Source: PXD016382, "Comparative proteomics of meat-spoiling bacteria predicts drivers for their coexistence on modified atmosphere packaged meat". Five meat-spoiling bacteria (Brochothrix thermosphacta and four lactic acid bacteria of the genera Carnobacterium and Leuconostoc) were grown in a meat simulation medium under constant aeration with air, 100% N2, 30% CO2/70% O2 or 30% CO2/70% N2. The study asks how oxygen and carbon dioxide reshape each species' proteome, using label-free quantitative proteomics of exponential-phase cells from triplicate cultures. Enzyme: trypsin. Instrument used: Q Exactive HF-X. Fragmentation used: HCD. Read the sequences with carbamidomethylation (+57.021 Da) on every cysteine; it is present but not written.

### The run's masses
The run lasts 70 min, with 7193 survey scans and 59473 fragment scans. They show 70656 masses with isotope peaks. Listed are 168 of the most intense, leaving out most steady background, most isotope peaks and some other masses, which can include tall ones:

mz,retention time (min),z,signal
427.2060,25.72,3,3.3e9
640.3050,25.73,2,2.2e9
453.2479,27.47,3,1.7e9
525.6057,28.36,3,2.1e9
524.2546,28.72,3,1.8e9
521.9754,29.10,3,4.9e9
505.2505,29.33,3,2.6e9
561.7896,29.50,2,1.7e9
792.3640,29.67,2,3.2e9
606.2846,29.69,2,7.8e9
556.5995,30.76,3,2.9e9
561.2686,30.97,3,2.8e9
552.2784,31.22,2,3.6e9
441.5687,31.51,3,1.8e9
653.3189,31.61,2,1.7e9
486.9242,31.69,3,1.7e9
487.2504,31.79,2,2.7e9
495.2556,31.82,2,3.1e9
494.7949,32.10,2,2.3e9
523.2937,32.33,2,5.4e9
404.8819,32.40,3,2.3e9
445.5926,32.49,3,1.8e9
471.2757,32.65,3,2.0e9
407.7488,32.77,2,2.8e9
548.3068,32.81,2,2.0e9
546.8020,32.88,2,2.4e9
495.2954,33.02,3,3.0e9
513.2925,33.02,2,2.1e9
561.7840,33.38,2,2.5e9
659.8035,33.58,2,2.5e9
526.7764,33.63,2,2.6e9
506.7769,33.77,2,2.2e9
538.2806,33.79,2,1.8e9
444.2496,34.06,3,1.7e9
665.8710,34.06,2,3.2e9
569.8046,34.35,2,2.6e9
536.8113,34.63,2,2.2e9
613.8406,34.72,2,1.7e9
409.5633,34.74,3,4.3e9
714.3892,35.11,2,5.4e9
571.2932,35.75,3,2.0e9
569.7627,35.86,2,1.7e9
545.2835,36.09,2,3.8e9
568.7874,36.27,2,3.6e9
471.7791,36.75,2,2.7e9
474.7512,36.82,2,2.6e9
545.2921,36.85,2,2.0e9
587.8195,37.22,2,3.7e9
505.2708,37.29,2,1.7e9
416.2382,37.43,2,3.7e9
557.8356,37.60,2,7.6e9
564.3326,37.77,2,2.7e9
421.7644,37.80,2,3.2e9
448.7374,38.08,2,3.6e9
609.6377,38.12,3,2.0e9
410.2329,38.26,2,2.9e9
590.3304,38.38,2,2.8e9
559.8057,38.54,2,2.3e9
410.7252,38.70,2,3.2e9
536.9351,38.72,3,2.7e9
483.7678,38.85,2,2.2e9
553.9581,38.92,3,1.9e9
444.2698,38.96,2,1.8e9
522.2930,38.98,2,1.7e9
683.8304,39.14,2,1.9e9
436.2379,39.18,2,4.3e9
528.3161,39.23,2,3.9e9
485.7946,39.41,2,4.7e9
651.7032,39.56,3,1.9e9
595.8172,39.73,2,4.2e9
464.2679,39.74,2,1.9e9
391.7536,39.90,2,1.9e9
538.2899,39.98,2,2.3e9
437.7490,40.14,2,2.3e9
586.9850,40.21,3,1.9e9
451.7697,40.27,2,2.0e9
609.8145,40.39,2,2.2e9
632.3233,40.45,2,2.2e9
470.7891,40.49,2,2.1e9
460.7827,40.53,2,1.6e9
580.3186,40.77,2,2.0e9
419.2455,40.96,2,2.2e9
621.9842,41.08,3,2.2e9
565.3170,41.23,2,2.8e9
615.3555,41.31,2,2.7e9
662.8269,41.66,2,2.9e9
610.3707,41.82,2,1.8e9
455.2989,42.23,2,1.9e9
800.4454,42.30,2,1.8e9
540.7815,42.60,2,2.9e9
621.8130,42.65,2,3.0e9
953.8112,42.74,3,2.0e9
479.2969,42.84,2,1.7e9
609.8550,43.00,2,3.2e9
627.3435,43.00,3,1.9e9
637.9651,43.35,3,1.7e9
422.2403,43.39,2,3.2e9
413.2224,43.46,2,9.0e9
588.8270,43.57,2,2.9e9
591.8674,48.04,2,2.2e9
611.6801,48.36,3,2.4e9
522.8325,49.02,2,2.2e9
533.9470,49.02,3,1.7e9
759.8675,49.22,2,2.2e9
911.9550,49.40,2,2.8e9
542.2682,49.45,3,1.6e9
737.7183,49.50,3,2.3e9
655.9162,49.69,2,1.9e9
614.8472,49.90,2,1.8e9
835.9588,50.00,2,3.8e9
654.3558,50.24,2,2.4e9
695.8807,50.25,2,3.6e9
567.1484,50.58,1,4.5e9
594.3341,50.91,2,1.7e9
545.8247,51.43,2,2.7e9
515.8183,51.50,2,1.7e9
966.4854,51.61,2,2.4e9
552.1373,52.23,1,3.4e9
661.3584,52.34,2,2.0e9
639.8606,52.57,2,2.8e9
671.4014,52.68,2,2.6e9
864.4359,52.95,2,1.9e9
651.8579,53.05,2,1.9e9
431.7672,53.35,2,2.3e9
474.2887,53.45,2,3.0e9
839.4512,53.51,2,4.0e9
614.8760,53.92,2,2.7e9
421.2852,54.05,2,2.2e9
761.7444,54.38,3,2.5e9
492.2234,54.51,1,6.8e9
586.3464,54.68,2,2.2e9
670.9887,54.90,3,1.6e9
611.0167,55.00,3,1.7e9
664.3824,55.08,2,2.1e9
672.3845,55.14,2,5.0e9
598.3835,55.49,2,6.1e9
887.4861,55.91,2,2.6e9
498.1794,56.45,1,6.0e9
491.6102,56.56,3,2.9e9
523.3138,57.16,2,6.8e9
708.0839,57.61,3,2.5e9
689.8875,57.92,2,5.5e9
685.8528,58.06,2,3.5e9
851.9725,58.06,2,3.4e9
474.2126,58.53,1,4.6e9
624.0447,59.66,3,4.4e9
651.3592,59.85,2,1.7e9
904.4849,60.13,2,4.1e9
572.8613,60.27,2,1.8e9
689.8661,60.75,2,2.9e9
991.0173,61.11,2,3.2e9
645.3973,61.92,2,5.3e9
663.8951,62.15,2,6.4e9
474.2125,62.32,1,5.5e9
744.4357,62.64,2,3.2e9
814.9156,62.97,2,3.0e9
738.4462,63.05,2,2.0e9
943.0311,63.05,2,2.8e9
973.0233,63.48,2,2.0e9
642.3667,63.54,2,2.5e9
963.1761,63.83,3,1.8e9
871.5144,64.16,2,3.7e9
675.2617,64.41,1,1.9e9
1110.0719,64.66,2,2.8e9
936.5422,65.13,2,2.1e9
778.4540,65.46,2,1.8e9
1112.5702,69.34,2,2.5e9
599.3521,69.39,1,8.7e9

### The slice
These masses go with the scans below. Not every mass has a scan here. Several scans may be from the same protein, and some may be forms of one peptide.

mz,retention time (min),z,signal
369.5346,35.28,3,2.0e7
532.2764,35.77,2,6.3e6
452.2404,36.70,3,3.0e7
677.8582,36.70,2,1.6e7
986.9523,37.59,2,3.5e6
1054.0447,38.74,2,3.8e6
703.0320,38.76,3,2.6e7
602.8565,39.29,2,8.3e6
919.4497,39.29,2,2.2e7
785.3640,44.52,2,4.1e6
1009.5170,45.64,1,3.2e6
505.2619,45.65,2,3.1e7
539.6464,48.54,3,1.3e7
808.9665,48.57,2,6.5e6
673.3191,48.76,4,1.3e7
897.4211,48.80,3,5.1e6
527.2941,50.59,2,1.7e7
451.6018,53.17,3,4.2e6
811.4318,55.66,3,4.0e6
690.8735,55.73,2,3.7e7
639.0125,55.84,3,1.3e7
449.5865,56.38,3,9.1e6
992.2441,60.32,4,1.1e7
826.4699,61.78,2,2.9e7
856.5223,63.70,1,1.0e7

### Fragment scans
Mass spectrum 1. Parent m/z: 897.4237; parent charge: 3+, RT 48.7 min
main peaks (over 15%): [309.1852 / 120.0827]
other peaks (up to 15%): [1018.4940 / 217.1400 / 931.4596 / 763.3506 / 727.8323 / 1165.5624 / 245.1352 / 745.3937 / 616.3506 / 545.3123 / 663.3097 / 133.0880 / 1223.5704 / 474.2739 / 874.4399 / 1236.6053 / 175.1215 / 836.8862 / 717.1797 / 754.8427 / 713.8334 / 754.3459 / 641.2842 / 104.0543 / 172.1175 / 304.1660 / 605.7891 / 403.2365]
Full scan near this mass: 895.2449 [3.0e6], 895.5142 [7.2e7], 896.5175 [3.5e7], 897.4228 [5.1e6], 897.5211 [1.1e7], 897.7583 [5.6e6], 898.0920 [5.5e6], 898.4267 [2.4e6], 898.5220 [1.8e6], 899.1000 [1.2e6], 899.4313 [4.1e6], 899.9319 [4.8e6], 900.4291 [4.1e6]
Putative peptide: MLFDTHTHLNDEAFSGEEAAAVER [almost certain, 99%]
Source protein: TatD family deoxyribonuclease (CKN69_09080, A0A2R8A3G0)
Assigned peaks: 104.0543 (immonium M), 120.0827 (immonium F), 175.1215 (y1), 217.1400 (a2), 245.1352 (b2), 304.1660 (y2), 403.2365 (y3), 474.2739 (y4), 545.3123 (y5), 616.3506 (y6), 663.3097 (b11 2+), 727.8323 (b12 2+), 745.3937 (y7), 754.3459 (b13-H2O 2+), 754.8427 (b13-NH3 2+), 763.3506 (b13 2+), 836.8862 (b14 2+), 874.4399 (y8), 931.4596 (y9), 1018.4940 (y10), 1165.5624 (y11), 1223.5704 (y22 2+), 1236.6053 (y12)

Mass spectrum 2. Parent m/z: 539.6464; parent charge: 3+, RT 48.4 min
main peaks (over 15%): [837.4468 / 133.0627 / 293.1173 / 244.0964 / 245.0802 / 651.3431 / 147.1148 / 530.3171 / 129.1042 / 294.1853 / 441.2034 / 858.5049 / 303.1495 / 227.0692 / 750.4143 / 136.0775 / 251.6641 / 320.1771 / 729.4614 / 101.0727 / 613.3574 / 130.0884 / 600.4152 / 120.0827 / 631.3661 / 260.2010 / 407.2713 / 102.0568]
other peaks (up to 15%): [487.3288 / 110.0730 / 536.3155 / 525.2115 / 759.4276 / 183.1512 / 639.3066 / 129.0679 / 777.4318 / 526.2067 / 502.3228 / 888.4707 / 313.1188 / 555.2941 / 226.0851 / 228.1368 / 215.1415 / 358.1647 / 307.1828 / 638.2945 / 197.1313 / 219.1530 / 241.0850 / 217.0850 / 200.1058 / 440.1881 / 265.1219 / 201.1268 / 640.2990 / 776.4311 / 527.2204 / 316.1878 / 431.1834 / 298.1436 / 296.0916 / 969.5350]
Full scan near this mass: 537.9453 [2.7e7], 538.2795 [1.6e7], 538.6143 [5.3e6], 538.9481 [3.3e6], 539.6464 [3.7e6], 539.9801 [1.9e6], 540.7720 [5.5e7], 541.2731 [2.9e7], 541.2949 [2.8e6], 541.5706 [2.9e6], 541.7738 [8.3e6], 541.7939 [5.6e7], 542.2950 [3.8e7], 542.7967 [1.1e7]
Putative peptide: YRPLTQEELNLLK [almost certain, 99%]
Source protein: Pseudouridine synthase (CKN69_13120, A0A2R8A1X3)
Assigned peaks: 101.0727 (immonium Q), 102.0568 (immonium E), 129.1042 (y1-H2O), 130.0884 (y1-NH3), 136.0775 (immonium Y), 147.1148 (y1), 260.2010 (y2), 303.1495 (b2-NH3), 307.1828 (b5-H2O 2+), 316.1878 (b5 2+), 320.1771 (b2), 487.3288 (y4), 502.3228 (a4), 530.3171 (b4), 600.4152 (y5), 613.3574 (b5-H2O), 631.3661 (b5), 729.4614 (y6), 759.4276 (b6), 858.5049 (y7), 888.4707 (b7), 969.5350 (y8-NH3)

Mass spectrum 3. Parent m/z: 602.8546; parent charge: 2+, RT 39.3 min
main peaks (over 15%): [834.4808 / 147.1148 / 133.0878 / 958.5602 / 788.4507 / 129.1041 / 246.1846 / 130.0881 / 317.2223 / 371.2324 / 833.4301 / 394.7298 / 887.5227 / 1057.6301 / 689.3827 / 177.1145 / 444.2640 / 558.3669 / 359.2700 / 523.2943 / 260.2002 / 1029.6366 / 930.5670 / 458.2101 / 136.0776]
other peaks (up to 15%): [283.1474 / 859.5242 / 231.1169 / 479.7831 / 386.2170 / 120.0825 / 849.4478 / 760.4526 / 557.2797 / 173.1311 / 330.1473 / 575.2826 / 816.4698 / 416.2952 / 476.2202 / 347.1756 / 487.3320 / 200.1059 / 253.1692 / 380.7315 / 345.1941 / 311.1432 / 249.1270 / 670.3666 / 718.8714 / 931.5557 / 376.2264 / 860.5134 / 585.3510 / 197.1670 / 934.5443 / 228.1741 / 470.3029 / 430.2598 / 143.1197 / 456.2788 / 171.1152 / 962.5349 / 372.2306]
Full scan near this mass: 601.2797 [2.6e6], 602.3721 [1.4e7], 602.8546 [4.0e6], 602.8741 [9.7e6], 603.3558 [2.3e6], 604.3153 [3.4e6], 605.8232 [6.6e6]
Putative peptide: KEIEFLQGIK [about even, 55%]
Source protein: PcfJ domain-containing protein (RAK27_18215, A0AAW9JY80), if the peptide is right
Assigned peaks: 120.0825 (immonium F), 129.1041 (y1-H2O), 130.0881 (y1-NH3), 147.1148 (y1), 260.2002 (y2), 317.2223 (y3), 371.2324 (b3), 558.3669 (y5), 816.4698 (y7-H2O), 834.4808 (y7)
Probable co-eluting peptide: LRGTFNVVAVK (2+), giving 246.1846 (y2), 689.3827 (b6), 788.4507 (b7), 887.5227 (b8), 934.5443 (y9), 958.5602 (b9), 1057.6301 (b10)

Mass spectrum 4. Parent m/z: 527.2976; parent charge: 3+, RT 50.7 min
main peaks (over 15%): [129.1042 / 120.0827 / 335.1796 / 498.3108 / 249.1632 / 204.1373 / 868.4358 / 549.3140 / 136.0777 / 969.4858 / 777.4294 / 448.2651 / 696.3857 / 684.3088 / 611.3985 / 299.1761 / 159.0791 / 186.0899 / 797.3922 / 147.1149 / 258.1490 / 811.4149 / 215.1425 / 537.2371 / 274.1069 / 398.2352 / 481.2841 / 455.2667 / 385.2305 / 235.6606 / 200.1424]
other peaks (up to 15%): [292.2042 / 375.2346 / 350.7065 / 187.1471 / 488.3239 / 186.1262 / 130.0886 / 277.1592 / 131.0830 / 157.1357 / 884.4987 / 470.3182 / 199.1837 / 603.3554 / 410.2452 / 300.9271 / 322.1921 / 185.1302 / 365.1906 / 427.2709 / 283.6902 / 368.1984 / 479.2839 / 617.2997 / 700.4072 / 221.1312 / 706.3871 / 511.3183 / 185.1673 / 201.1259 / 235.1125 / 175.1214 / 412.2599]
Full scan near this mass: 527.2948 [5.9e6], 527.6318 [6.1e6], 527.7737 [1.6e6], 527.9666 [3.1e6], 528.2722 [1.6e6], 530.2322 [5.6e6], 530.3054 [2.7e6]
Putative peptide: AKGQLLTGDFTLMGK [almost certain, 99%]
Source protein: Signal peptidase I (lepB, A0A2R8A0B8)
Assigned peaks: 120.0827 (immonium F), 129.1042 (y1-H2O), 130.0886 (y1-NH3), 131.0830 (int(TG-CO)), 147.1149 (y1), 159.0791 (int(TG)), 186.0899 (int(GQ)), 186.1262 (y2-H2O), 187.1471 (int(LT-CO)), 200.1424 (b2), 204.1373 (y2), 215.1425 (int(LT)), 274.1069 (int(TGD)), 299.1761 (int(GQL)), 335.1796 (y3), 368.1984 (b4-NH3), 412.2599 (int(GQLL)), 427.2709 (int(KGQL)), 448.2651 (y4), 470.3182 (a5), 481.2841 (b5-NH3), 498.3108 (b5), 549.3140 (y5), 611.3985 (b6), 696.3857 (y6), 811.4149 (y7), 868.4358 (y8), 884.4987 (b9), 969.4858 (y9)

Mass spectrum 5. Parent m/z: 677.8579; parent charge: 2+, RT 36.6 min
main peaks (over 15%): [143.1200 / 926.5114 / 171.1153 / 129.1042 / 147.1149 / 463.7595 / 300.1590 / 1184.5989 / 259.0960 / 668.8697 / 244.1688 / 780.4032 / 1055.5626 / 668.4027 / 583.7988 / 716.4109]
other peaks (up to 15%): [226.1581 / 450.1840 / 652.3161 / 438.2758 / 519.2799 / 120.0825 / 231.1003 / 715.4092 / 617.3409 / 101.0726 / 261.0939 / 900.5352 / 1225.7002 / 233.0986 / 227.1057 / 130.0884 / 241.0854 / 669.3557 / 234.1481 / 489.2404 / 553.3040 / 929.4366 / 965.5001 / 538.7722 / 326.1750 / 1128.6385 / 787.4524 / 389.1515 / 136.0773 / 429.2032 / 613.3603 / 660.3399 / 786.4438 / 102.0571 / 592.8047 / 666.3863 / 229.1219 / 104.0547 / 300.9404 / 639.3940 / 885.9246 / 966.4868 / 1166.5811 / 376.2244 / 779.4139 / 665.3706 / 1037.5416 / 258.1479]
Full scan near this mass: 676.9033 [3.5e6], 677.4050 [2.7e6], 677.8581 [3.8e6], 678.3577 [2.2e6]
Putative peptide: AVEEPYLDKYK [almost certain, 99%]
Source protein: Signal peptidase I (lepB, A0A2R8A0B8)
Assigned peaks: 102.0571 (immonium E), 129.1042 (y1-H2O), 130.0884 (y1-NH3), 136.0773 (immonium Y), 143.1200 (a2), 147.1149 (y1), 171.1153 (b2), 227.1057 (int(EP)), 229.1219 (int(VE)), 231.1003 (int(EE-CO)), 241.0854 (int(EE-H2O)), 259.0960 (int(EE)), 300.1590 (b3), 429.2032 (b4), 438.2758 (y3), 463.7595 (y7 2+), 489.2404 (int(PYLD)), 519.2799 (y8-H2O 2+), 553.3040 (y4), 583.7988 (y9-H2O 2+), 592.8047 (y9 2+), 617.3409 (int(PYLDK)), 666.3863 (y5), 780.4032 (int(PYLDKY)), 926.5114 (y7), 1037.5416 (y8-H2O), 1055.5626 (y8), 1166.5811 (y9-H2O), 1184.5989 (y9)

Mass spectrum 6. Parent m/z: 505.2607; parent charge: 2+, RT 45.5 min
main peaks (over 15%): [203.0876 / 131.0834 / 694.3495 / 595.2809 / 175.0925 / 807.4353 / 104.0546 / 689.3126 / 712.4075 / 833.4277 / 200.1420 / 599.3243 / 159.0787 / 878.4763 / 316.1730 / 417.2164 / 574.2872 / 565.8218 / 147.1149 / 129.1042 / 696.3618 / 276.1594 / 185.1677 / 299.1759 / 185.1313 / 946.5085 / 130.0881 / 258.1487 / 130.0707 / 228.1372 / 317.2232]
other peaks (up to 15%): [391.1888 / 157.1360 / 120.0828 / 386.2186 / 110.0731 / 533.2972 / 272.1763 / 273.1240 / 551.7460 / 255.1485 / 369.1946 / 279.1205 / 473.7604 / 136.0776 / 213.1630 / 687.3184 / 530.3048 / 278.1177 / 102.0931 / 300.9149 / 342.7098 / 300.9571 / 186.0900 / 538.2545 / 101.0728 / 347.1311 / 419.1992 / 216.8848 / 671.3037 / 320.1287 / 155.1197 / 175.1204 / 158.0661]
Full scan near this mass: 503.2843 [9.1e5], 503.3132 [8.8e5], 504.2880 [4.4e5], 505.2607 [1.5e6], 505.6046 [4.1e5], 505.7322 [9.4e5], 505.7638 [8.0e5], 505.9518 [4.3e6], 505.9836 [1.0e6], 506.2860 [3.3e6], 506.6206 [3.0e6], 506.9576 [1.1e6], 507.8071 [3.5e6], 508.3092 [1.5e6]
Putative peptide: MAIVGFDEK [almost certain, 99%]
Source protein: TatD family deoxyribonuclease (CKN69_09080, A0A2R8A3G0)
Assigned peaks: 104.0546 (immonium M), 120.0828 (immonium F), 129.1042 (y1-H2O), 130.0881 (y1-NH3), 147.1149 (y1), 157.1360 (int(AI-CO)), 175.0925 (a2), 185.1313 (int(AI)), 185.1677 (int(IV-CO)), 203.0876 (b2), 213.1630 (int(IV)), 258.1487 (y2-H2O), 276.1594 (y2), 316.1730 (b3), 320.1287 (int(GFD)), 391.1888 (y3), 419.1992 (int(VGFD)), 538.2545 (y4), 595.2809 (y5), 694.3495 (y6), 807.4353 (y7), 878.4763 (y8)
Probable co-eluting peptide: SANIALIHYTDGIK (3+), giving 159.0787 (b2), 273.1240 (b3), 317.2232 (y3), 533.2972 (y5), 696.3618 (y6), 833.4277 (y7), 946.5085 (y8)

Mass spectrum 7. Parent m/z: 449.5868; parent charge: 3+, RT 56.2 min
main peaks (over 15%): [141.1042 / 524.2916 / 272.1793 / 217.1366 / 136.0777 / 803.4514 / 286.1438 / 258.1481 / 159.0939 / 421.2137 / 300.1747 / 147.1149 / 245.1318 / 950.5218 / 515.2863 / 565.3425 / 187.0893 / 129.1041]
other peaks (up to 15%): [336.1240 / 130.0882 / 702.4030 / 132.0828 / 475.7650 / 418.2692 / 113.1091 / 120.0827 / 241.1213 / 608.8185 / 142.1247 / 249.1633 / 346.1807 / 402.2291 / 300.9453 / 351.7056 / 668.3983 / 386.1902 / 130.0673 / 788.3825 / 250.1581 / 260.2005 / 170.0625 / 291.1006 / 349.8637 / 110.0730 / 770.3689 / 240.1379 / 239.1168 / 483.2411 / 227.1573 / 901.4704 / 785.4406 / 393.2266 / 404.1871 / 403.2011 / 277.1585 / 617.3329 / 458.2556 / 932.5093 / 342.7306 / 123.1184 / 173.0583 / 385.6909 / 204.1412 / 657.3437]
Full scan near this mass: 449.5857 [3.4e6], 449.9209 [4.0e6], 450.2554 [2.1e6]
Putative peptide: IWPFTHFGTLK [almost certain, 99%]
Source protein: Signal peptidase I (lepB, A0A2R8A0B8)
Assigned peaks: 110.0730 (immonium H), 120.0827 (immonium F), 129.1041 (y1-H2O), 130.0882 (y1-NH3), 147.1149 (y1), 159.0939 (immonium W), 217.1366 (int(PF-CO)), 239.1168 (int(TH)), 245.1318 (int(PF)), 260.2005 (y2), 272.1793 (a2), 300.1747 (b2), 346.1807 (int(PFT)), 349.8637 (y9 3+), 351.7056 (y6 2+), 386.1902 (int(FTH)), 393.2266 (y7-H2O 2+), 402.2291 (y7 2+), 418.2692 (y4), 475.7650 (y8 2+), 483.2411 (int(PFTH)), 515.2863 (y9-H2O 2+), 524.2916 (y9 2+), 565.3425 (y5), 608.8185 (y10-NH3 2+), 617.3329 (y10 2+), 702.4030 (y6), 785.4406 (y7-H2O), 803.4514 (y7), 932.5093 (y8-H2O), 950.5218 (y8)

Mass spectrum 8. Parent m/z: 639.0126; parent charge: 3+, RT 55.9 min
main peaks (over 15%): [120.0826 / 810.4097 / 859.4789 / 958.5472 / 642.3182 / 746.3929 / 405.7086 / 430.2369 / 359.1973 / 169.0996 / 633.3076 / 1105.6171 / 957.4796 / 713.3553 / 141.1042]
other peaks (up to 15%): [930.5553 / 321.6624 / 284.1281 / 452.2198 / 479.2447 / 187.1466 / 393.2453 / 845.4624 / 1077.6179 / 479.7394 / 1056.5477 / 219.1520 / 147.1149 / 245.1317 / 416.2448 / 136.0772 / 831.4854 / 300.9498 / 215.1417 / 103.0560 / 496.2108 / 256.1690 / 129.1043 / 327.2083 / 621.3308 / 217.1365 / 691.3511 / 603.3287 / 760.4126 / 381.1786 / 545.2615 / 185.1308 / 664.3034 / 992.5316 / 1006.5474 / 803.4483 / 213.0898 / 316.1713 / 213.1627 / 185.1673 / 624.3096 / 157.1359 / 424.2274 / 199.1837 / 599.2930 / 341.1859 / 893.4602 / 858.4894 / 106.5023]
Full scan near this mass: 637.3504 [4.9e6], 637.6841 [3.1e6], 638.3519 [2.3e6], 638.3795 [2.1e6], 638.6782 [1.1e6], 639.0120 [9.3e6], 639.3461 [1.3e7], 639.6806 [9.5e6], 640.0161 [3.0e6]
Putative peptide: VDRFDIIVFPAPDAPDK [almost certain, 99%]
Source protein: Signal peptidase I (lepB, A0A2R8A0B8)
Assigned peaks: 120.0826 (immonium F), 129.1043 (y1-H2O), 141.1042 (int(PA-CO)), 147.1149 (y1), 169.0996 (int(PA)), 185.1673 (int(IV-CO)), 213.0898 (int(PD)), 213.1627 (int(IV)), 217.1365 (int(FP-CO)), 245.1317 (int(FP)), 284.1281 (int(APD)), 316.1713 (int(FPA)), 321.6624 (y6 2+), 341.1859 (y3-H2O), 359.1973 (y3), 381.1786 (int(PAPD)), 405.7086 (y8 2+), 430.2369 (y4), 452.2198 (int(PAPDA)), 479.2447 (y9 2+), 496.2108 (int(PDAPD)), 545.2615 (y5), 624.3096 (y6-H2O), 633.3076 (b5), 642.3182 (y6), 713.3553 (y7), 746.3929 (b6), 810.4097 (y8), 831.4854 (a7), 859.4789 (b7), 930.5553 (a8), 957.4796 (y9), 958.5472 (b8), 1056.5477 (y10), 1077.6179 (a9), 1105.6171 (b9)

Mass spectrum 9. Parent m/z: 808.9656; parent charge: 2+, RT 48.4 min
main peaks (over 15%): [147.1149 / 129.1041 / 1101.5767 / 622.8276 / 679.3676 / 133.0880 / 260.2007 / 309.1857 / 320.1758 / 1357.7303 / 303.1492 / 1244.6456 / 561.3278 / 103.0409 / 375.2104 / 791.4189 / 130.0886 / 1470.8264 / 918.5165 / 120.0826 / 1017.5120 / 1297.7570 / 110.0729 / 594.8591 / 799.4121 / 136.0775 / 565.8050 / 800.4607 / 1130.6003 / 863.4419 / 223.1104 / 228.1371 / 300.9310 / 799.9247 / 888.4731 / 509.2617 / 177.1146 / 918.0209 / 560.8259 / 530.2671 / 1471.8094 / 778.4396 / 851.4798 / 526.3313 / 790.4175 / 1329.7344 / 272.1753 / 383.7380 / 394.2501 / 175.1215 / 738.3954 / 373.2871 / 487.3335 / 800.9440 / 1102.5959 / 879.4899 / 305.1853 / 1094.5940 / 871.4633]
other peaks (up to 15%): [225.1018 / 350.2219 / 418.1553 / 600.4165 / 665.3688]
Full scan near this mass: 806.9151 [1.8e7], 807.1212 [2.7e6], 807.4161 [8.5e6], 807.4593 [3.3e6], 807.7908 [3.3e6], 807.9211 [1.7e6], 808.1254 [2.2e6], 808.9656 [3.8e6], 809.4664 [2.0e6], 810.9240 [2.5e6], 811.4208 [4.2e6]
Same neutral mass as scan 2, in a different charge state and at about the same time. Shared peaks include that scan's b2, b7, y1, y2, y4 and y5.
Putative peptide: YRPLTQEELNLLK [almost certain, 99%]
Source protein: Pseudouridine synthase (CKN69_13120, A0A2R8A1X3)
Assigned peaks: 129.1041 (y1-H2O), 130.0886 (y1-NH3), 136.0775 (immonium Y), 147.1149 (y1), 260.2007 (y2), 303.1492 (b2-NH3), 320.1758 (b2), 373.2871 (y3), 487.3335 (y4), 509.2617 (b8 2+), 565.8050 (b9 2+), 600.4165 (y5), 622.8276 (b10 2+), 679.3676 (b11 2+), 800.4607 (prec-NH3 2+), 888.4731 (b7), 1017.5120 (b8), 1130.6003 (b9), 1244.6456 (b10), 1297.7570 (y11), 1329.7344 (a11), 1357.7303 (b11), 1470.8264 (b12)

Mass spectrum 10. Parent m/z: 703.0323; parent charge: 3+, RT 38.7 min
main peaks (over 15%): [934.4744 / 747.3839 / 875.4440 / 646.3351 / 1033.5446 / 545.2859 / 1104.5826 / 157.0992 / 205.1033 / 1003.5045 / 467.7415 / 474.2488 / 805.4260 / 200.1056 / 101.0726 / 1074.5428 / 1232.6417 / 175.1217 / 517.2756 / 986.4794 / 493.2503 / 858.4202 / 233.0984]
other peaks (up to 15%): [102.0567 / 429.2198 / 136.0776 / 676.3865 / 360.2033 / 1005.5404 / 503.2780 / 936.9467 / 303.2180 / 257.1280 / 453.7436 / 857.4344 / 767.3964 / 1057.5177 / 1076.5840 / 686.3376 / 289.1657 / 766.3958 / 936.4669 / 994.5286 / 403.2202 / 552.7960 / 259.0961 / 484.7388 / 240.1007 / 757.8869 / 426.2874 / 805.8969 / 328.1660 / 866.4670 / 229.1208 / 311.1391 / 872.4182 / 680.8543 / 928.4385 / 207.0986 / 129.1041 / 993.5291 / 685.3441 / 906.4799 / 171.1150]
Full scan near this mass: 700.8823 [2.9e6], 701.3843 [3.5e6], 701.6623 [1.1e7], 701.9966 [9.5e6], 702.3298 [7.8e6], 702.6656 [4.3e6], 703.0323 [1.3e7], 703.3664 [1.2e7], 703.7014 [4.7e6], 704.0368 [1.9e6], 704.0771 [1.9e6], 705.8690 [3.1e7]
Putative peptide: LRGVSYEEVAQQTTANANR [almost certain, 99%]
Source protein: TatD family deoxyribonuclease (CKN69_09080, A0A2R8A3G0)
Assigned peaks: 101.0726 (immonium Q), 102.0567 (immonium E), 129.1041 (int(GV-CO)), 136.0776 (immonium Y), 157.0992 (int(GV)), 171.1150 (int(VA)), 175.1217 (y1), 200.1056 (int(AQ)), 229.1208 (int(EV)), 257.1280 (int(QQ)), 259.0961 (int(EE)), 289.1657 (y2), 328.1660 (int(AQQ)), 360.2033 (y3), 403.2202 (b7 2+), 426.2874 (b4), 429.2198 (y8-H2O 2+), 467.7415 (b8 2+), 474.2488 (y4), 493.2503 (y9-H2O 2+), 517.2756 (b9 2+), 545.2859 (y5), 552.7960 (b10 2+), 646.3351 (y6), 676.3865 (b6), 680.8543 (b12 2+), 747.3839 (y7), 805.4260 (b7), 857.4344 (y8-H2O), 858.4202 (y8-NH3), 875.4440 (y8), 906.4799 (a8), 934.4744 (b8), 986.4794 (y9-NH3), 1003.5045 (y9), 1033.5446 (b9), 1057.5177 (y10-NH3), 1074.5428 (y10), 1076.5840 (a10), 1104.5826 (b10), 1232.6417 (b11)

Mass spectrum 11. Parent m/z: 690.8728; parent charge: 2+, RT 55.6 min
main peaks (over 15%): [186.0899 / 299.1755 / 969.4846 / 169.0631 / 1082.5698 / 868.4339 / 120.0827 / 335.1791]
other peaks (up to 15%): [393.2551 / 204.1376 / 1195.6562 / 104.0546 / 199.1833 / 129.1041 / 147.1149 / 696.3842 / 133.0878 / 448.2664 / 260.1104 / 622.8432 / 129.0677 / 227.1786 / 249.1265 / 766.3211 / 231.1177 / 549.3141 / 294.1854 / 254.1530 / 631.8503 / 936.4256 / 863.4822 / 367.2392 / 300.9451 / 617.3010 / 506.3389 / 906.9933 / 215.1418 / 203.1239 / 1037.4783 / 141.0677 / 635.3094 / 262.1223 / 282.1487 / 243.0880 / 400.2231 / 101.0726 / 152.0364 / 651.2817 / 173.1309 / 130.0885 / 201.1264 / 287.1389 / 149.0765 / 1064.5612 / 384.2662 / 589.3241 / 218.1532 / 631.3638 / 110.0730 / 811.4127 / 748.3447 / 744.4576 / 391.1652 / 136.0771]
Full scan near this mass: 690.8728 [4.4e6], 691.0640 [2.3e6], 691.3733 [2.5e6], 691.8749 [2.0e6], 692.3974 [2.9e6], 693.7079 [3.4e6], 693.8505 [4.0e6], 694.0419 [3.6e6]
Compared with scan 4, this peptide measures about 199.14 Da lighter. Recurring here: that scan's y2, y3, y4, y5, y6, y7, y8 and y9. Moved by the same mass: scan 4's b5 to 299.1755 (b3 here).
Putative peptide: GQLLTGDFTLMGK [almost certain, 99%]
Source protein: Signal peptidase I (lepB, A0A2R8A0B8)
Assigned peaks: 101.0726 (immonium Q), 104.0546 (immonium M), 120.0827 (immonium F), 129.1041 (y1-H2O), 130.0885 (y1-NH3), 147.1149 (y1), 169.0631 (b2-NH3), 186.0899 (b2), 199.1833 (int(LL-CO)), 204.1376 (y2), 215.1418 (int(LT)), 227.1786 (int(LL)), 231.1177 (int(FT-H2O)), 249.1265 (int(FT)), 282.1487 (b3-NH3), 299.1755 (b3), 335.1791 (y3), 448.2664 (y4), 549.3141 (y5), 589.3241 (y11-H2O 2+), 696.3842 (y6), 811.4127 (y7), 868.4339 (y8), 969.4846 (y9), 1064.5612 (y10-H2O), 1082.5698 (y10), 1195.6562 (y11)

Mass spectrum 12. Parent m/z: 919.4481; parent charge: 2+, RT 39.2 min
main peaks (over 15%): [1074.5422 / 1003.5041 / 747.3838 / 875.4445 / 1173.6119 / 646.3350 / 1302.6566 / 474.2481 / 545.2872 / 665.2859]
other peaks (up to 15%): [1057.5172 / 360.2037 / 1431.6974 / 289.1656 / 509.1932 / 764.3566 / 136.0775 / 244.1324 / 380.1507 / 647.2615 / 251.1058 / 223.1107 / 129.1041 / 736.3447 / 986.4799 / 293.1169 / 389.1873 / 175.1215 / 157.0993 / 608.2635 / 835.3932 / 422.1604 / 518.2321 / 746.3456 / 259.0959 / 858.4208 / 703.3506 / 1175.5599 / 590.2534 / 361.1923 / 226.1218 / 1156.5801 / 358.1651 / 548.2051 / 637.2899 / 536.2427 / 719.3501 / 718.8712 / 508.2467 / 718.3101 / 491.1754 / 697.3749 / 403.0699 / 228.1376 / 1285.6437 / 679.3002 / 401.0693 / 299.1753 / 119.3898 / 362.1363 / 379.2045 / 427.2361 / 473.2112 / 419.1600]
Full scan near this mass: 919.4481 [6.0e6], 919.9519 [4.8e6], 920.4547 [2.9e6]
Compared with scan 10, this peptide measures about 269.19 Da lighter. The peaks in common include that scan's y3, y4, y5, y6, y7, y8, y9 and y10. Moved by the same mass: scan 10's b4 to 157.0993 (b2 here), b7 to 536.2427 (b5 here), b8 to 665.2859 (b6 here), b9 to 764.3566 (b7 here), b10 to 835.3932 (b8 here).
Putative peptide: GVSYEEVAQQTTANANR [almost certain, 99%]
Source protein: TatD family deoxyribonuclease (CKN69_09080, A0A2R8A3G0)
Assigned peaks: 129.1041 (a2), 136.0775 (immonium Y), 157.0993 (b2), 175.1215 (y1), 223.1107 (int(SY-CO)), 226.1218 (b3-H2O), 244.1324 (b3), 251.1058 (int(SY)), 259.0959 (int(EE)), 289.1656 (y2), 293.1169 (int(YE)), 299.1753 (int(VAQ)), 358.1651 (int(EEV)), 360.2037 (y3), 362.1363 (int(SYE-H2O)), 380.1507 (int(SYE)), 389.1873 (b4-H2O), 422.1604 (int(YEE)), 427.2361 (int(VAQQ)), 474.2481 (y4), 508.2467 (a5), 509.1932 (int(SYEE)), 518.2321 (b5-H2O), 536.2427 (b5), 545.2872 (y5), 637.2899 (a6), 646.3350 (y6), 665.2859 (b6), 746.3456 (b7-H2O), 747.3838 (y7), 764.3566 (b7), 835.3932 (b8), 858.4208 (y8-NH3), 875.4445 (y8), 986.4799 (y9-NH3), 1003.5041 (y9), 1057.5172 (y10-NH3), 1074.5422 (y10), 1156.5801 (y11-NH3), 1173.6119 (y11), 1302.6566 (y12), 1431.6974 (y13)

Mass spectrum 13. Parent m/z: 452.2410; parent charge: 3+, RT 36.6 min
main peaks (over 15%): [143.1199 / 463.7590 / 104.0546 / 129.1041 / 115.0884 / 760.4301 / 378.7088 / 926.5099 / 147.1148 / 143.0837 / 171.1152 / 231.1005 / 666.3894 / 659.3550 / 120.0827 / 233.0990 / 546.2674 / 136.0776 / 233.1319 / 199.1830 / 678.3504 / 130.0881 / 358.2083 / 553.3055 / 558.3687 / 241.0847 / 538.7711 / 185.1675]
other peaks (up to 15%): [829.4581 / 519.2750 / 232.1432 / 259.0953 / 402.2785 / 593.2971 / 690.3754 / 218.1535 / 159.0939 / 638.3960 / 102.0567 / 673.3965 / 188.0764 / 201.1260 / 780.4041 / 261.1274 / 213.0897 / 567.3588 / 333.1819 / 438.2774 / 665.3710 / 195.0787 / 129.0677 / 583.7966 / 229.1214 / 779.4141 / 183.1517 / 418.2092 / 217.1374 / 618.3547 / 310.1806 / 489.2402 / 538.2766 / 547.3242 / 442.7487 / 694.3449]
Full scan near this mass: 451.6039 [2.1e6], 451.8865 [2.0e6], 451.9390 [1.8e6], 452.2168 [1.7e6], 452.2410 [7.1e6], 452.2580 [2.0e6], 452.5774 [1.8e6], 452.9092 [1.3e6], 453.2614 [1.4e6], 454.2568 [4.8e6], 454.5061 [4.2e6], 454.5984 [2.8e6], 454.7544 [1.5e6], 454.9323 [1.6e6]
Same neutral mass as scan 5, at another charge and at about the same time. Recurring here: that scan's b2, y1, y3, y4, y5, y7 and y7 2+.
Putative peptide: AVEEPYLDKYK [almost certain, 99%]
Source protein: Signal peptidase I (lepB, A0A2R8A0B8)
Assigned peaks: 102.0567 (immonium E), 129.1041 (y1-H2O), 130.0881 (y1-NH3), 136.0776 (immonium Y), 143.1199 (a2), 147.1148 (y1), 171.1152 (b2), 310.1806 (y2), 438.2774 (y3), 463.7590 (y7 2+), 489.2402 (int(PYLD)), 519.2750 (y8-H2O 2+), 553.3055 (y4), 583.7966 (y9-H2O 2+), 666.3894 (y5), 780.4041 (int(PYLDKY)), 829.4581 (y6), 926.5099 (y7)

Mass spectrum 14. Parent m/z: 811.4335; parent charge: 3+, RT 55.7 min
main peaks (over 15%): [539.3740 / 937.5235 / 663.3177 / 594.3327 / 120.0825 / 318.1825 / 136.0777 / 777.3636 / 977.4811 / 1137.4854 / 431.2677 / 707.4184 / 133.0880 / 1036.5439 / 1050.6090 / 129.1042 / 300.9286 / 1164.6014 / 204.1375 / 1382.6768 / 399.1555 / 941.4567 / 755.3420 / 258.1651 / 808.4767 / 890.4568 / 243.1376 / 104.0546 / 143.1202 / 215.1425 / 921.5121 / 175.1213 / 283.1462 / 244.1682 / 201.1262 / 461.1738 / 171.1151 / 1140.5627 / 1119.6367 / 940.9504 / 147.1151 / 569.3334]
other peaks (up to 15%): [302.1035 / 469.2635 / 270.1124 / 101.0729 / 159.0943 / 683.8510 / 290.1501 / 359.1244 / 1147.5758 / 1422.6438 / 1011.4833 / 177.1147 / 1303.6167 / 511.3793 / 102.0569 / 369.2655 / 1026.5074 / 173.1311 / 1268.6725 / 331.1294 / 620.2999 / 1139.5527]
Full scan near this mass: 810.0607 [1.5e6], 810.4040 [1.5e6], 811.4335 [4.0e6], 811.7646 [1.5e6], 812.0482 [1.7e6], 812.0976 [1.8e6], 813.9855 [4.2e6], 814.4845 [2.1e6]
Putative peptide: RVIGLPGDEISMQDDVLYLNGK [almost certain, 99%]
Source protein: Signal peptidase I (lepB, A0A2R8A0B8)
Assigned peaks: 101.0729 (immonium Q), 102.0569 (immonium E), 104.0546 (immonium M), 120.0825 (b2-NH3 2+), 129.1042 (y1-H2O), 136.0777 (immonium Y), 143.1202 (int(IG-CO)), 147.1151 (y1), 171.1151 (int(IG)), 173.1311 (int(IS-CO)), 201.1262 (int(IS)), 204.1375 (y2), 215.1425 (int(EI-CO)), 243.1376 (int(EI)), 270.1124 (int(PGD)), 302.1035 (int(GDE)), 318.1825 (y3), 359.1244 (int(QDD)), 369.2655 (b3), 399.1555 (int(PGDE)), 431.2677 (y4), 469.2635 (b9 2+), 511.3793 (a5), 539.3740 (b5), 594.3327 (y5), 707.4184 (y6), 808.4767 (b8), 921.5121 (y8), 937.5235 (b9), 1036.5439 (y9), 1050.6090 (b10), 1119.6367 (b11-H2O), 1147.5758 (y10-NH3), 1164.6014 (y10), 1268.6725 (b12), 1382.6768 (y12)

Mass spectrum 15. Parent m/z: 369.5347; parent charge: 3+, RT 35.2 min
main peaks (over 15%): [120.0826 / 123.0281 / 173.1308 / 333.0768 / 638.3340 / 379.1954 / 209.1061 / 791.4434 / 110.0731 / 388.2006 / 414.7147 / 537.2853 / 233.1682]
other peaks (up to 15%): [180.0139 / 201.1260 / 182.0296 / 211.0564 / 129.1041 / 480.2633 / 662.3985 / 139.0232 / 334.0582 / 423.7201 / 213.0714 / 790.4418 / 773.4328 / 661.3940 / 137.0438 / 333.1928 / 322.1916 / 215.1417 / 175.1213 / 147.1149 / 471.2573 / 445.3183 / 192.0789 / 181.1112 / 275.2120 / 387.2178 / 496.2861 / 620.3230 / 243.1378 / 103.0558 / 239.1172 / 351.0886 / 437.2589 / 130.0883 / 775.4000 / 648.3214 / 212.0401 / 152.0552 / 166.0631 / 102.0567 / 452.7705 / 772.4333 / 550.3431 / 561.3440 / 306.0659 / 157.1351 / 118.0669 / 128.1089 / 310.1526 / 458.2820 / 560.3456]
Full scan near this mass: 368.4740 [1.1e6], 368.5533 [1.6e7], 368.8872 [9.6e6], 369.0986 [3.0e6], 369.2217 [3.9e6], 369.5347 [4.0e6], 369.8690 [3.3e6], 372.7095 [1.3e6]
Putative peptide: FLAHTGFGTR [almost certain, 99%]
Source protein: Pseudouridine synthase (CKN69_13120, A0A2R8A1X3)
Assigned peaks: 110.0731 (immonium H), 120.0826 (immonium F), 175.1213 (y1), 233.1682 (a2), 310.1526 (int(AHT)), 322.1916 (int(LAH)), 333.1928 (y3), 379.1954 (y7-H2O 2+), 388.2006 (y7 2+), 414.7147 (y8-H2O 2+), 423.7201 (y8 2+), 471.2573 (y9-H2O 2+), 480.2633 (y4), 537.2853 (y5), 620.3230 (y6-H2O), 638.3340 (y6), 775.4000 (y7)

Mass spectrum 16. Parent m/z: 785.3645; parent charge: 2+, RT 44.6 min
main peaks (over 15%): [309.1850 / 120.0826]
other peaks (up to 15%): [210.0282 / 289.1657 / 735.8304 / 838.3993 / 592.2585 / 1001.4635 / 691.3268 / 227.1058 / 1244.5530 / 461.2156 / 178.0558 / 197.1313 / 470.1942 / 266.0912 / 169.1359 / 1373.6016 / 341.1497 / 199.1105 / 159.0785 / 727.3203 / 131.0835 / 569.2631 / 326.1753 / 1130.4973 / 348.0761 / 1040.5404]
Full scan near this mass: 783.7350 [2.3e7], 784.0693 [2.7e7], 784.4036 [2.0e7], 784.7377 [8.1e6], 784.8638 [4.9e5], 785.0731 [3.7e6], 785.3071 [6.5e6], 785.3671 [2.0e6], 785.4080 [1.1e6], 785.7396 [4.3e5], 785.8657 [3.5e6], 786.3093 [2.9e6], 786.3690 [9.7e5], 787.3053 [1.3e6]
Putative peptide: VPENEYFVMGDNR [almost certain, 99%]
Source protein: Signal peptidase I (lepB, A0A2R8A0B8)
Assigned peaks: 120.0826 (immonium F), 169.1359 (a2), 197.1313 (b2), 289.1657 (y2), 326.1753 (b3), 341.1497 (int(PEN)), 461.2156 (y4), 470.1942 (int(PENE)), 569.2631 (b5), 592.2585 (y5), 691.3268 (y6), 727.3203 (y12-NH3 2+), 735.8304 (y12 2+), 838.3993 (y7), 1001.4635 (y8), 1130.4973 (y9), 1244.5530 (y10), 1373.6016 (y11)

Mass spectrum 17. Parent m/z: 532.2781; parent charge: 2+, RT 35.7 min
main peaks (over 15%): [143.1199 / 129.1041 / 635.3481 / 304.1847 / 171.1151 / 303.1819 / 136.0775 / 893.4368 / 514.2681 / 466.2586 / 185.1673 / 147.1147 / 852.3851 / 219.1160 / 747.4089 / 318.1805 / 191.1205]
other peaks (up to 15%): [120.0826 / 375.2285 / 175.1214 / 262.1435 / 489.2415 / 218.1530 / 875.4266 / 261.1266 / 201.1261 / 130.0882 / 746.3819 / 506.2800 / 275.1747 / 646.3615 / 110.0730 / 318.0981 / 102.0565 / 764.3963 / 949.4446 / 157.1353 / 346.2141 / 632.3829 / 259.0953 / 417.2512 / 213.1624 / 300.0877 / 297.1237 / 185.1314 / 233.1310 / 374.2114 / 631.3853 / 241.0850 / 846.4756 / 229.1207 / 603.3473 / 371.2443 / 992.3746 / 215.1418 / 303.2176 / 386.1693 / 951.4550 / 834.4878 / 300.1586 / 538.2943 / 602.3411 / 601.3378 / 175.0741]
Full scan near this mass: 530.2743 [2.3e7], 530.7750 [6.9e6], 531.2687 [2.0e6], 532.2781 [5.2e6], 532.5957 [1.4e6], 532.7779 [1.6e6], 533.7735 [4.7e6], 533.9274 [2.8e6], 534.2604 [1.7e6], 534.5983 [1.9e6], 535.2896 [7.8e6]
Against scan 13, the neutral mass is about 291.16 Da lighter. The peaks in common include scan 13's b2 and y1. Moved by the same mass, divided by the ion's charge: that scan's y4 to 262.1435 (y2 here), y5 to 375.2285 (y3 here), y6 to 538.2943 (y4 here), y7 to 635.3481 (y5 here), y7 2+ to 318.1805 (y5 2+ here).
Putative peptide: AVEEPYLDK [almost certain, 99%]
Source protein: Signal peptidase I (lepB, A0A2R8A0B8)
Assigned peaks: 102.0565 (immonium E), 129.1041 (y1-H2O), 130.0882 (y1-NH3), 136.0775 (immonium Y), 143.1199 (a2), 147.1147 (y1), 171.1151 (b2), 262.1435 (y2), 300.1586 (b3), 318.1805 (y5 2+), 374.2114 (int(PYL)), 375.2285 (y3), 489.2415 (int(PYLD)), 538.2943 (y4), 635.3481 (y5), 746.3819 (y6-H2O), 764.3963 (y6), 875.4266 (y7-H2O), 893.4368 (y7)

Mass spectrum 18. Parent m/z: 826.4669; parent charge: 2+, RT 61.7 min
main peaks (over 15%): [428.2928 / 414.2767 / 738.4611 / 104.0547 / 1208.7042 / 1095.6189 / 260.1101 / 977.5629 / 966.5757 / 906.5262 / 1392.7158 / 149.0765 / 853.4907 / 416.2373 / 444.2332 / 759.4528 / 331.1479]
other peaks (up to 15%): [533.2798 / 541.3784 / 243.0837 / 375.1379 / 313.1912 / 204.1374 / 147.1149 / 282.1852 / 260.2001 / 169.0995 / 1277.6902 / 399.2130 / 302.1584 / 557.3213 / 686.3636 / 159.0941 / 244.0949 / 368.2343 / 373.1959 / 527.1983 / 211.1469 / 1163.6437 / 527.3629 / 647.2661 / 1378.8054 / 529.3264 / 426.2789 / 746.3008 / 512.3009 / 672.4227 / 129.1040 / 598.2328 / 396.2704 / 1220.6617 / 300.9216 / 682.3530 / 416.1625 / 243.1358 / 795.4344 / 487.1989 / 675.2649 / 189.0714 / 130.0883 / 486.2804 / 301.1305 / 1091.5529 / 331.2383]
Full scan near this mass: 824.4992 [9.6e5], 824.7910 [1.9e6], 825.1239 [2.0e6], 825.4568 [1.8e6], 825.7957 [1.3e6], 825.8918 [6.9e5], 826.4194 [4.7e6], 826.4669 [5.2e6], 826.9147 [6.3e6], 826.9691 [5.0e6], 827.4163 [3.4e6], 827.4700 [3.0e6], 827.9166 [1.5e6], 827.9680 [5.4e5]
Putative peptide: AAMGLLELDPNLPLGK [almost certain, 99%]
Source protein: Pseudouridine synthase (CKN69_13120, A0A2R8A1X3)
Assigned peaks: 104.0547 (immonium M), 129.1040 (y1-H2O), 130.0883 (y1-NH3), 147.1149 (y1), 189.0714 (int(MG)), 204.1374 (y2), 211.1469 (int(LP)), 243.1358 (int(LE)), 260.1101 (int(AMG)), 302.1584 (int(MGL)), 331.1479 (b4), 373.1959 (int(AMGL)), 414.2767 (y4), 416.2373 (a5), 444.2332 (b5), 527.3629 (y5), 529.3264 (a6), 557.3213 (b6), 686.3636 (b7), 738.4611 (y7), 853.4907 (y8), 966.5757 (y9), 1095.6189 (y10), 1208.7042 (y11), 1220.6617 (b12-H2O), 1378.8054 (y13)

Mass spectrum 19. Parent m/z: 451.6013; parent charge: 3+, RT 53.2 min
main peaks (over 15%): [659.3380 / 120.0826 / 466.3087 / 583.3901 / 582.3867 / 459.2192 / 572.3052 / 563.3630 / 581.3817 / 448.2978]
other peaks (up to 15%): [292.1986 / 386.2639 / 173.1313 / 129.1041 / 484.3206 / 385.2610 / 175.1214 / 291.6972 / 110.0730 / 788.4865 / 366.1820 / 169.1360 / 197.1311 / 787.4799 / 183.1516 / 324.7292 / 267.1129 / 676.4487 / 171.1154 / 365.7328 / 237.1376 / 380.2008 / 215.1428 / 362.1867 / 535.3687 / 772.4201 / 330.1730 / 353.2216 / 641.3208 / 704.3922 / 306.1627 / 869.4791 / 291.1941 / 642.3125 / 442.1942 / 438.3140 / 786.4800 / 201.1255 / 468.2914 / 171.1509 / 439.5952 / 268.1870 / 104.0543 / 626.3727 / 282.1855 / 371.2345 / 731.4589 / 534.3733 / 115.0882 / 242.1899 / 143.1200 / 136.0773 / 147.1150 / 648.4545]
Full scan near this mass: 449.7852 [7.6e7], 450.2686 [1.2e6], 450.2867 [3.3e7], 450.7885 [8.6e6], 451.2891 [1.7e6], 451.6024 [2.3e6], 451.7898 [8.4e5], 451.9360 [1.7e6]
Putative peptide: ELKLPISIHM(+15.99)R [almost certain, 98%]
Source protein: TatD family deoxyribonuclease (CKN69_09080, A0A2R8A3G0)
Assigned peaks: 104.0543 (immonium M), 110.0730 (immonium H), 173.1313 (int(IS-CO)), 175.1214 (y1), 201.1255 (int(IS)), 215.1428 (a2), 242.1899 (int(LK)), 282.1855 (b5-H2O 2+), 291.1941 (b5 2+), 330.1730 (y5 2+), 353.2216 (b3-H2O), 371.2345 (b3), 442.1942 (y3-NH3), 459.2192 (y3), 466.3087 (b4-H2O), 484.3206 (b4), 563.3630 (b5-H2O), 572.3052 (y4), 642.3125 (y5-NH3), 659.3380 (y5), 676.4487 (b6-H2O), 772.4201 (y6), 869.4791 (y7)

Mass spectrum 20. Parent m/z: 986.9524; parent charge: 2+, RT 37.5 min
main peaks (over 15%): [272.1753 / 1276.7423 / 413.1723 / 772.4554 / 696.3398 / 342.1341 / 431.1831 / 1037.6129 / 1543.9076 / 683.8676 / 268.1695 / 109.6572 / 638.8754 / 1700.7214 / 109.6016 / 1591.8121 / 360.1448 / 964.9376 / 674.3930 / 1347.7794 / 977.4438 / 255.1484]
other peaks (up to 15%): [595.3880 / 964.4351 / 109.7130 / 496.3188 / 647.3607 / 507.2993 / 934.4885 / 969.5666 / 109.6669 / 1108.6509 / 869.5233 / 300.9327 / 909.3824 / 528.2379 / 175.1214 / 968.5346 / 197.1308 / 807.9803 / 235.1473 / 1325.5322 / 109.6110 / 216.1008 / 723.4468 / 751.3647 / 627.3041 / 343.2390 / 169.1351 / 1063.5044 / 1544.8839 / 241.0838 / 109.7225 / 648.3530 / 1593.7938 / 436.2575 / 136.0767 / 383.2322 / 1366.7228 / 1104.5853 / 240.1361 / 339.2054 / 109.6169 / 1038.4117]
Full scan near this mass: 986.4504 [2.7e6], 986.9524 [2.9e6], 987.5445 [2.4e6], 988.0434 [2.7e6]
Putative peptide: TNYSDGRDESAEVFEPR with an M+1 precursor [highly likely, 90%]
Source protein: Signal peptidase I (lepB, A0A2R8A0B8)
Assigned peaks: 136.0767 (immonium Y), 175.1214 (y1), 216.1008 (b2), 255.1484 (y2-NH3), 272.1753 (y2), 647.3607 (y5), 696.3398 (y12 2+), 909.3824 (b8), 977.4438 (prec-H2O 2+), 1325.5322 (b12), 1700.7214 (b15)

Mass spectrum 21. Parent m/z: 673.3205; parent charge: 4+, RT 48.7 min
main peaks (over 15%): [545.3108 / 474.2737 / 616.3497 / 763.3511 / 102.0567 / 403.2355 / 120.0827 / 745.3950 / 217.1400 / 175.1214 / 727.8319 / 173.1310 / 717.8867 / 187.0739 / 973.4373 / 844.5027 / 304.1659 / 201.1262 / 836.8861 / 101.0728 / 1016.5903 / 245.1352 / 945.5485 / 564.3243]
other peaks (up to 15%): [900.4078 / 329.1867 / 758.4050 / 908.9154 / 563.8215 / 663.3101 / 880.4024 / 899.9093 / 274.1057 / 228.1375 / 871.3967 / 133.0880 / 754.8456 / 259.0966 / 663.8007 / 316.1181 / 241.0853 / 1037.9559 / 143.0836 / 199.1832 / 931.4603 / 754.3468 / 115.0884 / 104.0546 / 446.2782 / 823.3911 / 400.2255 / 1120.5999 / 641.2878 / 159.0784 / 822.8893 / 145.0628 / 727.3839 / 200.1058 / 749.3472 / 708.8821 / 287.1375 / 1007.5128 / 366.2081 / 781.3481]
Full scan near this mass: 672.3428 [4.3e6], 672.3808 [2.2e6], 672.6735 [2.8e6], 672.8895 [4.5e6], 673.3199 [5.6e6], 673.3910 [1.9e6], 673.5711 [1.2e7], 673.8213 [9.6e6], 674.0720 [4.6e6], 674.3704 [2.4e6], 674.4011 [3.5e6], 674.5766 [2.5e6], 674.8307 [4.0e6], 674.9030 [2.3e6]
Same neutral mass as scan 1, at another charge and at about the same time. Shared peaks include scan 1's y1, y2, y3, y4, y5, y6, y7 and y9.
Putative peptide: MLFDTHTHLNDEAFSGEEAAAVER [almost certain, 99%]
Source protein: TatD family deoxyribonuclease (CKN69_09080, A0A2R8A3G0)
Assigned peaks: 102.0567 (immonium E), 104.0546 (immonium M), 115.0884 (int(AA-CO)), 120.0827 (immonium F), 143.0836 (int(AA)), 145.0628 (int(SG)), 159.0784 (int(GE-CO)), 175.1214 (y1), 187.0739 (int(GE)), 217.1400 (a2), 228.1375 (int(LN)), 241.0853 (int(EE-H2O)), 245.1352 (b2), 259.0966 (int(EE)), 274.1057 (int(SGE)), 287.1375 (y2-NH3), 304.1659 (y2), 316.1181 (int(DEA)), 403.2355 (y3), 474.2737 (y4), 545.3108 (y5), 616.3497 (y6), 663.3101 (b11 2+), 727.3839 (y7-H2O), 727.8319 (b12 2+), 745.3950 (y7), 754.3468 (b13-H2O 2+), 754.8456 (b13-H2O 2+ isotope), 763.3511 (b13 2+), 836.8861 (b14 2+), 871.3967 (b15-H2O 2+), 880.4024 (b15 2+), 899.9093 (b16-H2O 2+), 900.4078 (b16-NH3 2+), 908.9154 (b16 2+), 931.4603 (y9), 973.4373 (b17 2+), 1037.9559 (b18 2+)
Probable co-eluting peptide: SLQATGLEVTGIR (2+), giving 201.1262 (b2), 329.1867 (b3), 400.2255 (b4), 446.2782 (y4), 844.5027 (y8), 945.5485 (y9), 1016.5903 (y10)

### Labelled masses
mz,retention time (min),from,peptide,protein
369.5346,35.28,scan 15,FLAHTGFGTR,Pseudouridine synthase (A0A2R8A1X3)
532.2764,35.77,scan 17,AVEEPYLDK,lepB
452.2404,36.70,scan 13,AVEEPYLDKYK,lepB
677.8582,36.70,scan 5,AVEEPYLDKYK,lepB
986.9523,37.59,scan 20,TNYSDGRDESAEVFEPR with an M+1 precursor,lepB
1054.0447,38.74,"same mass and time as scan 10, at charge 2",LRGVSYEEVAQQTTANANR,TatD family deoxyribonuclease (A0A2R8A3G0)
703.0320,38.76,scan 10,LRGVSYEEVAQQTTANANR,TatD family deoxyribonuclease (A0A2R8A3G0)
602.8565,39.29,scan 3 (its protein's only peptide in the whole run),KEIEFLQGIK (uncertain),"PcfJ domain-containing protein (A0AAW9JY80), if the peptide is right (rests on one peptide)"
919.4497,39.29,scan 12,GVSYEEVAQQTTANANR,TatD family deoxyribonuclease (A0A2R8A3G0)
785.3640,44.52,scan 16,VPENEYFVMGDNR,lepB
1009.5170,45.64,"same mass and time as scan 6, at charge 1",MAIVGFDEK,TatD family deoxyribonuclease (A0A2R8A3G0)
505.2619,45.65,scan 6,MAIVGFDEK,TatD family deoxyribonuclease (A0A2R8A3G0)
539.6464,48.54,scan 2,YRPLTQEELNLLK,Pseudouridine synthase (A0A2R8A1X3)
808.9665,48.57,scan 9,YRPLTQEELNLLK,Pseudouridine synthase (A0A2R8A1X3)
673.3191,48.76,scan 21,MLFDTHTHLNDEAFSGEEAAAVER,TatD family deoxyribonuclease (A0A2R8A3G0)
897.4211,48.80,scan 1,MLFDTHTHLNDEAFSGEEAAAVER,TatD family deoxyribonuclease (A0A2R8A3G0)
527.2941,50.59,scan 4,AKGQLLTGDFTLMGK,lepB
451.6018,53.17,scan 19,ELKLPISIHM(+15.99)R,TatD family deoxyribonuclease (A0A2R8A3G0)
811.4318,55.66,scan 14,RVIGLPGDEISMQDDVLYLNGK,lepB
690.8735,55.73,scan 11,GQLLTGDFTLMGK,lepB
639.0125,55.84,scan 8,VDRFDIIVFPAPDAPDK,lepB
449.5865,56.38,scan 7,IWPFTHFGTLK,lepB
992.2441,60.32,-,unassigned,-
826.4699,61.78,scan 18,AAMGLLELDPNLPLGK,Pseudouridine synthase (A0A2R8A1X3)
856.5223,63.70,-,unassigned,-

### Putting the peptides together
- Scans 1, 6, 10, 12, 19 and 21: 5 peptides of TatD family deoxyribonuclease (CKN69_09080, A0A2R8A3G0). These scans cover residues 1-24, 33-41, 120-130 and 232-250 of its 255 residues.
- Scans 2, 9, 15 and 18: 3 peptides of Pseudouridine synthase (CKN69_13120, A0A2R8A1X3). These scans cover residues 6-15 and 209-237 of its 240 residues.
- Scans 4, 5, 7, 8, 11, 13, 14, 16, 17 and 20: 9 peptides of Signal peptidase I (lepB, A0A2R8A0B8). These scans cover residues 4-20, 91-107, 112-144, 149-163, 169-181 and 206-216 of its 218 residues.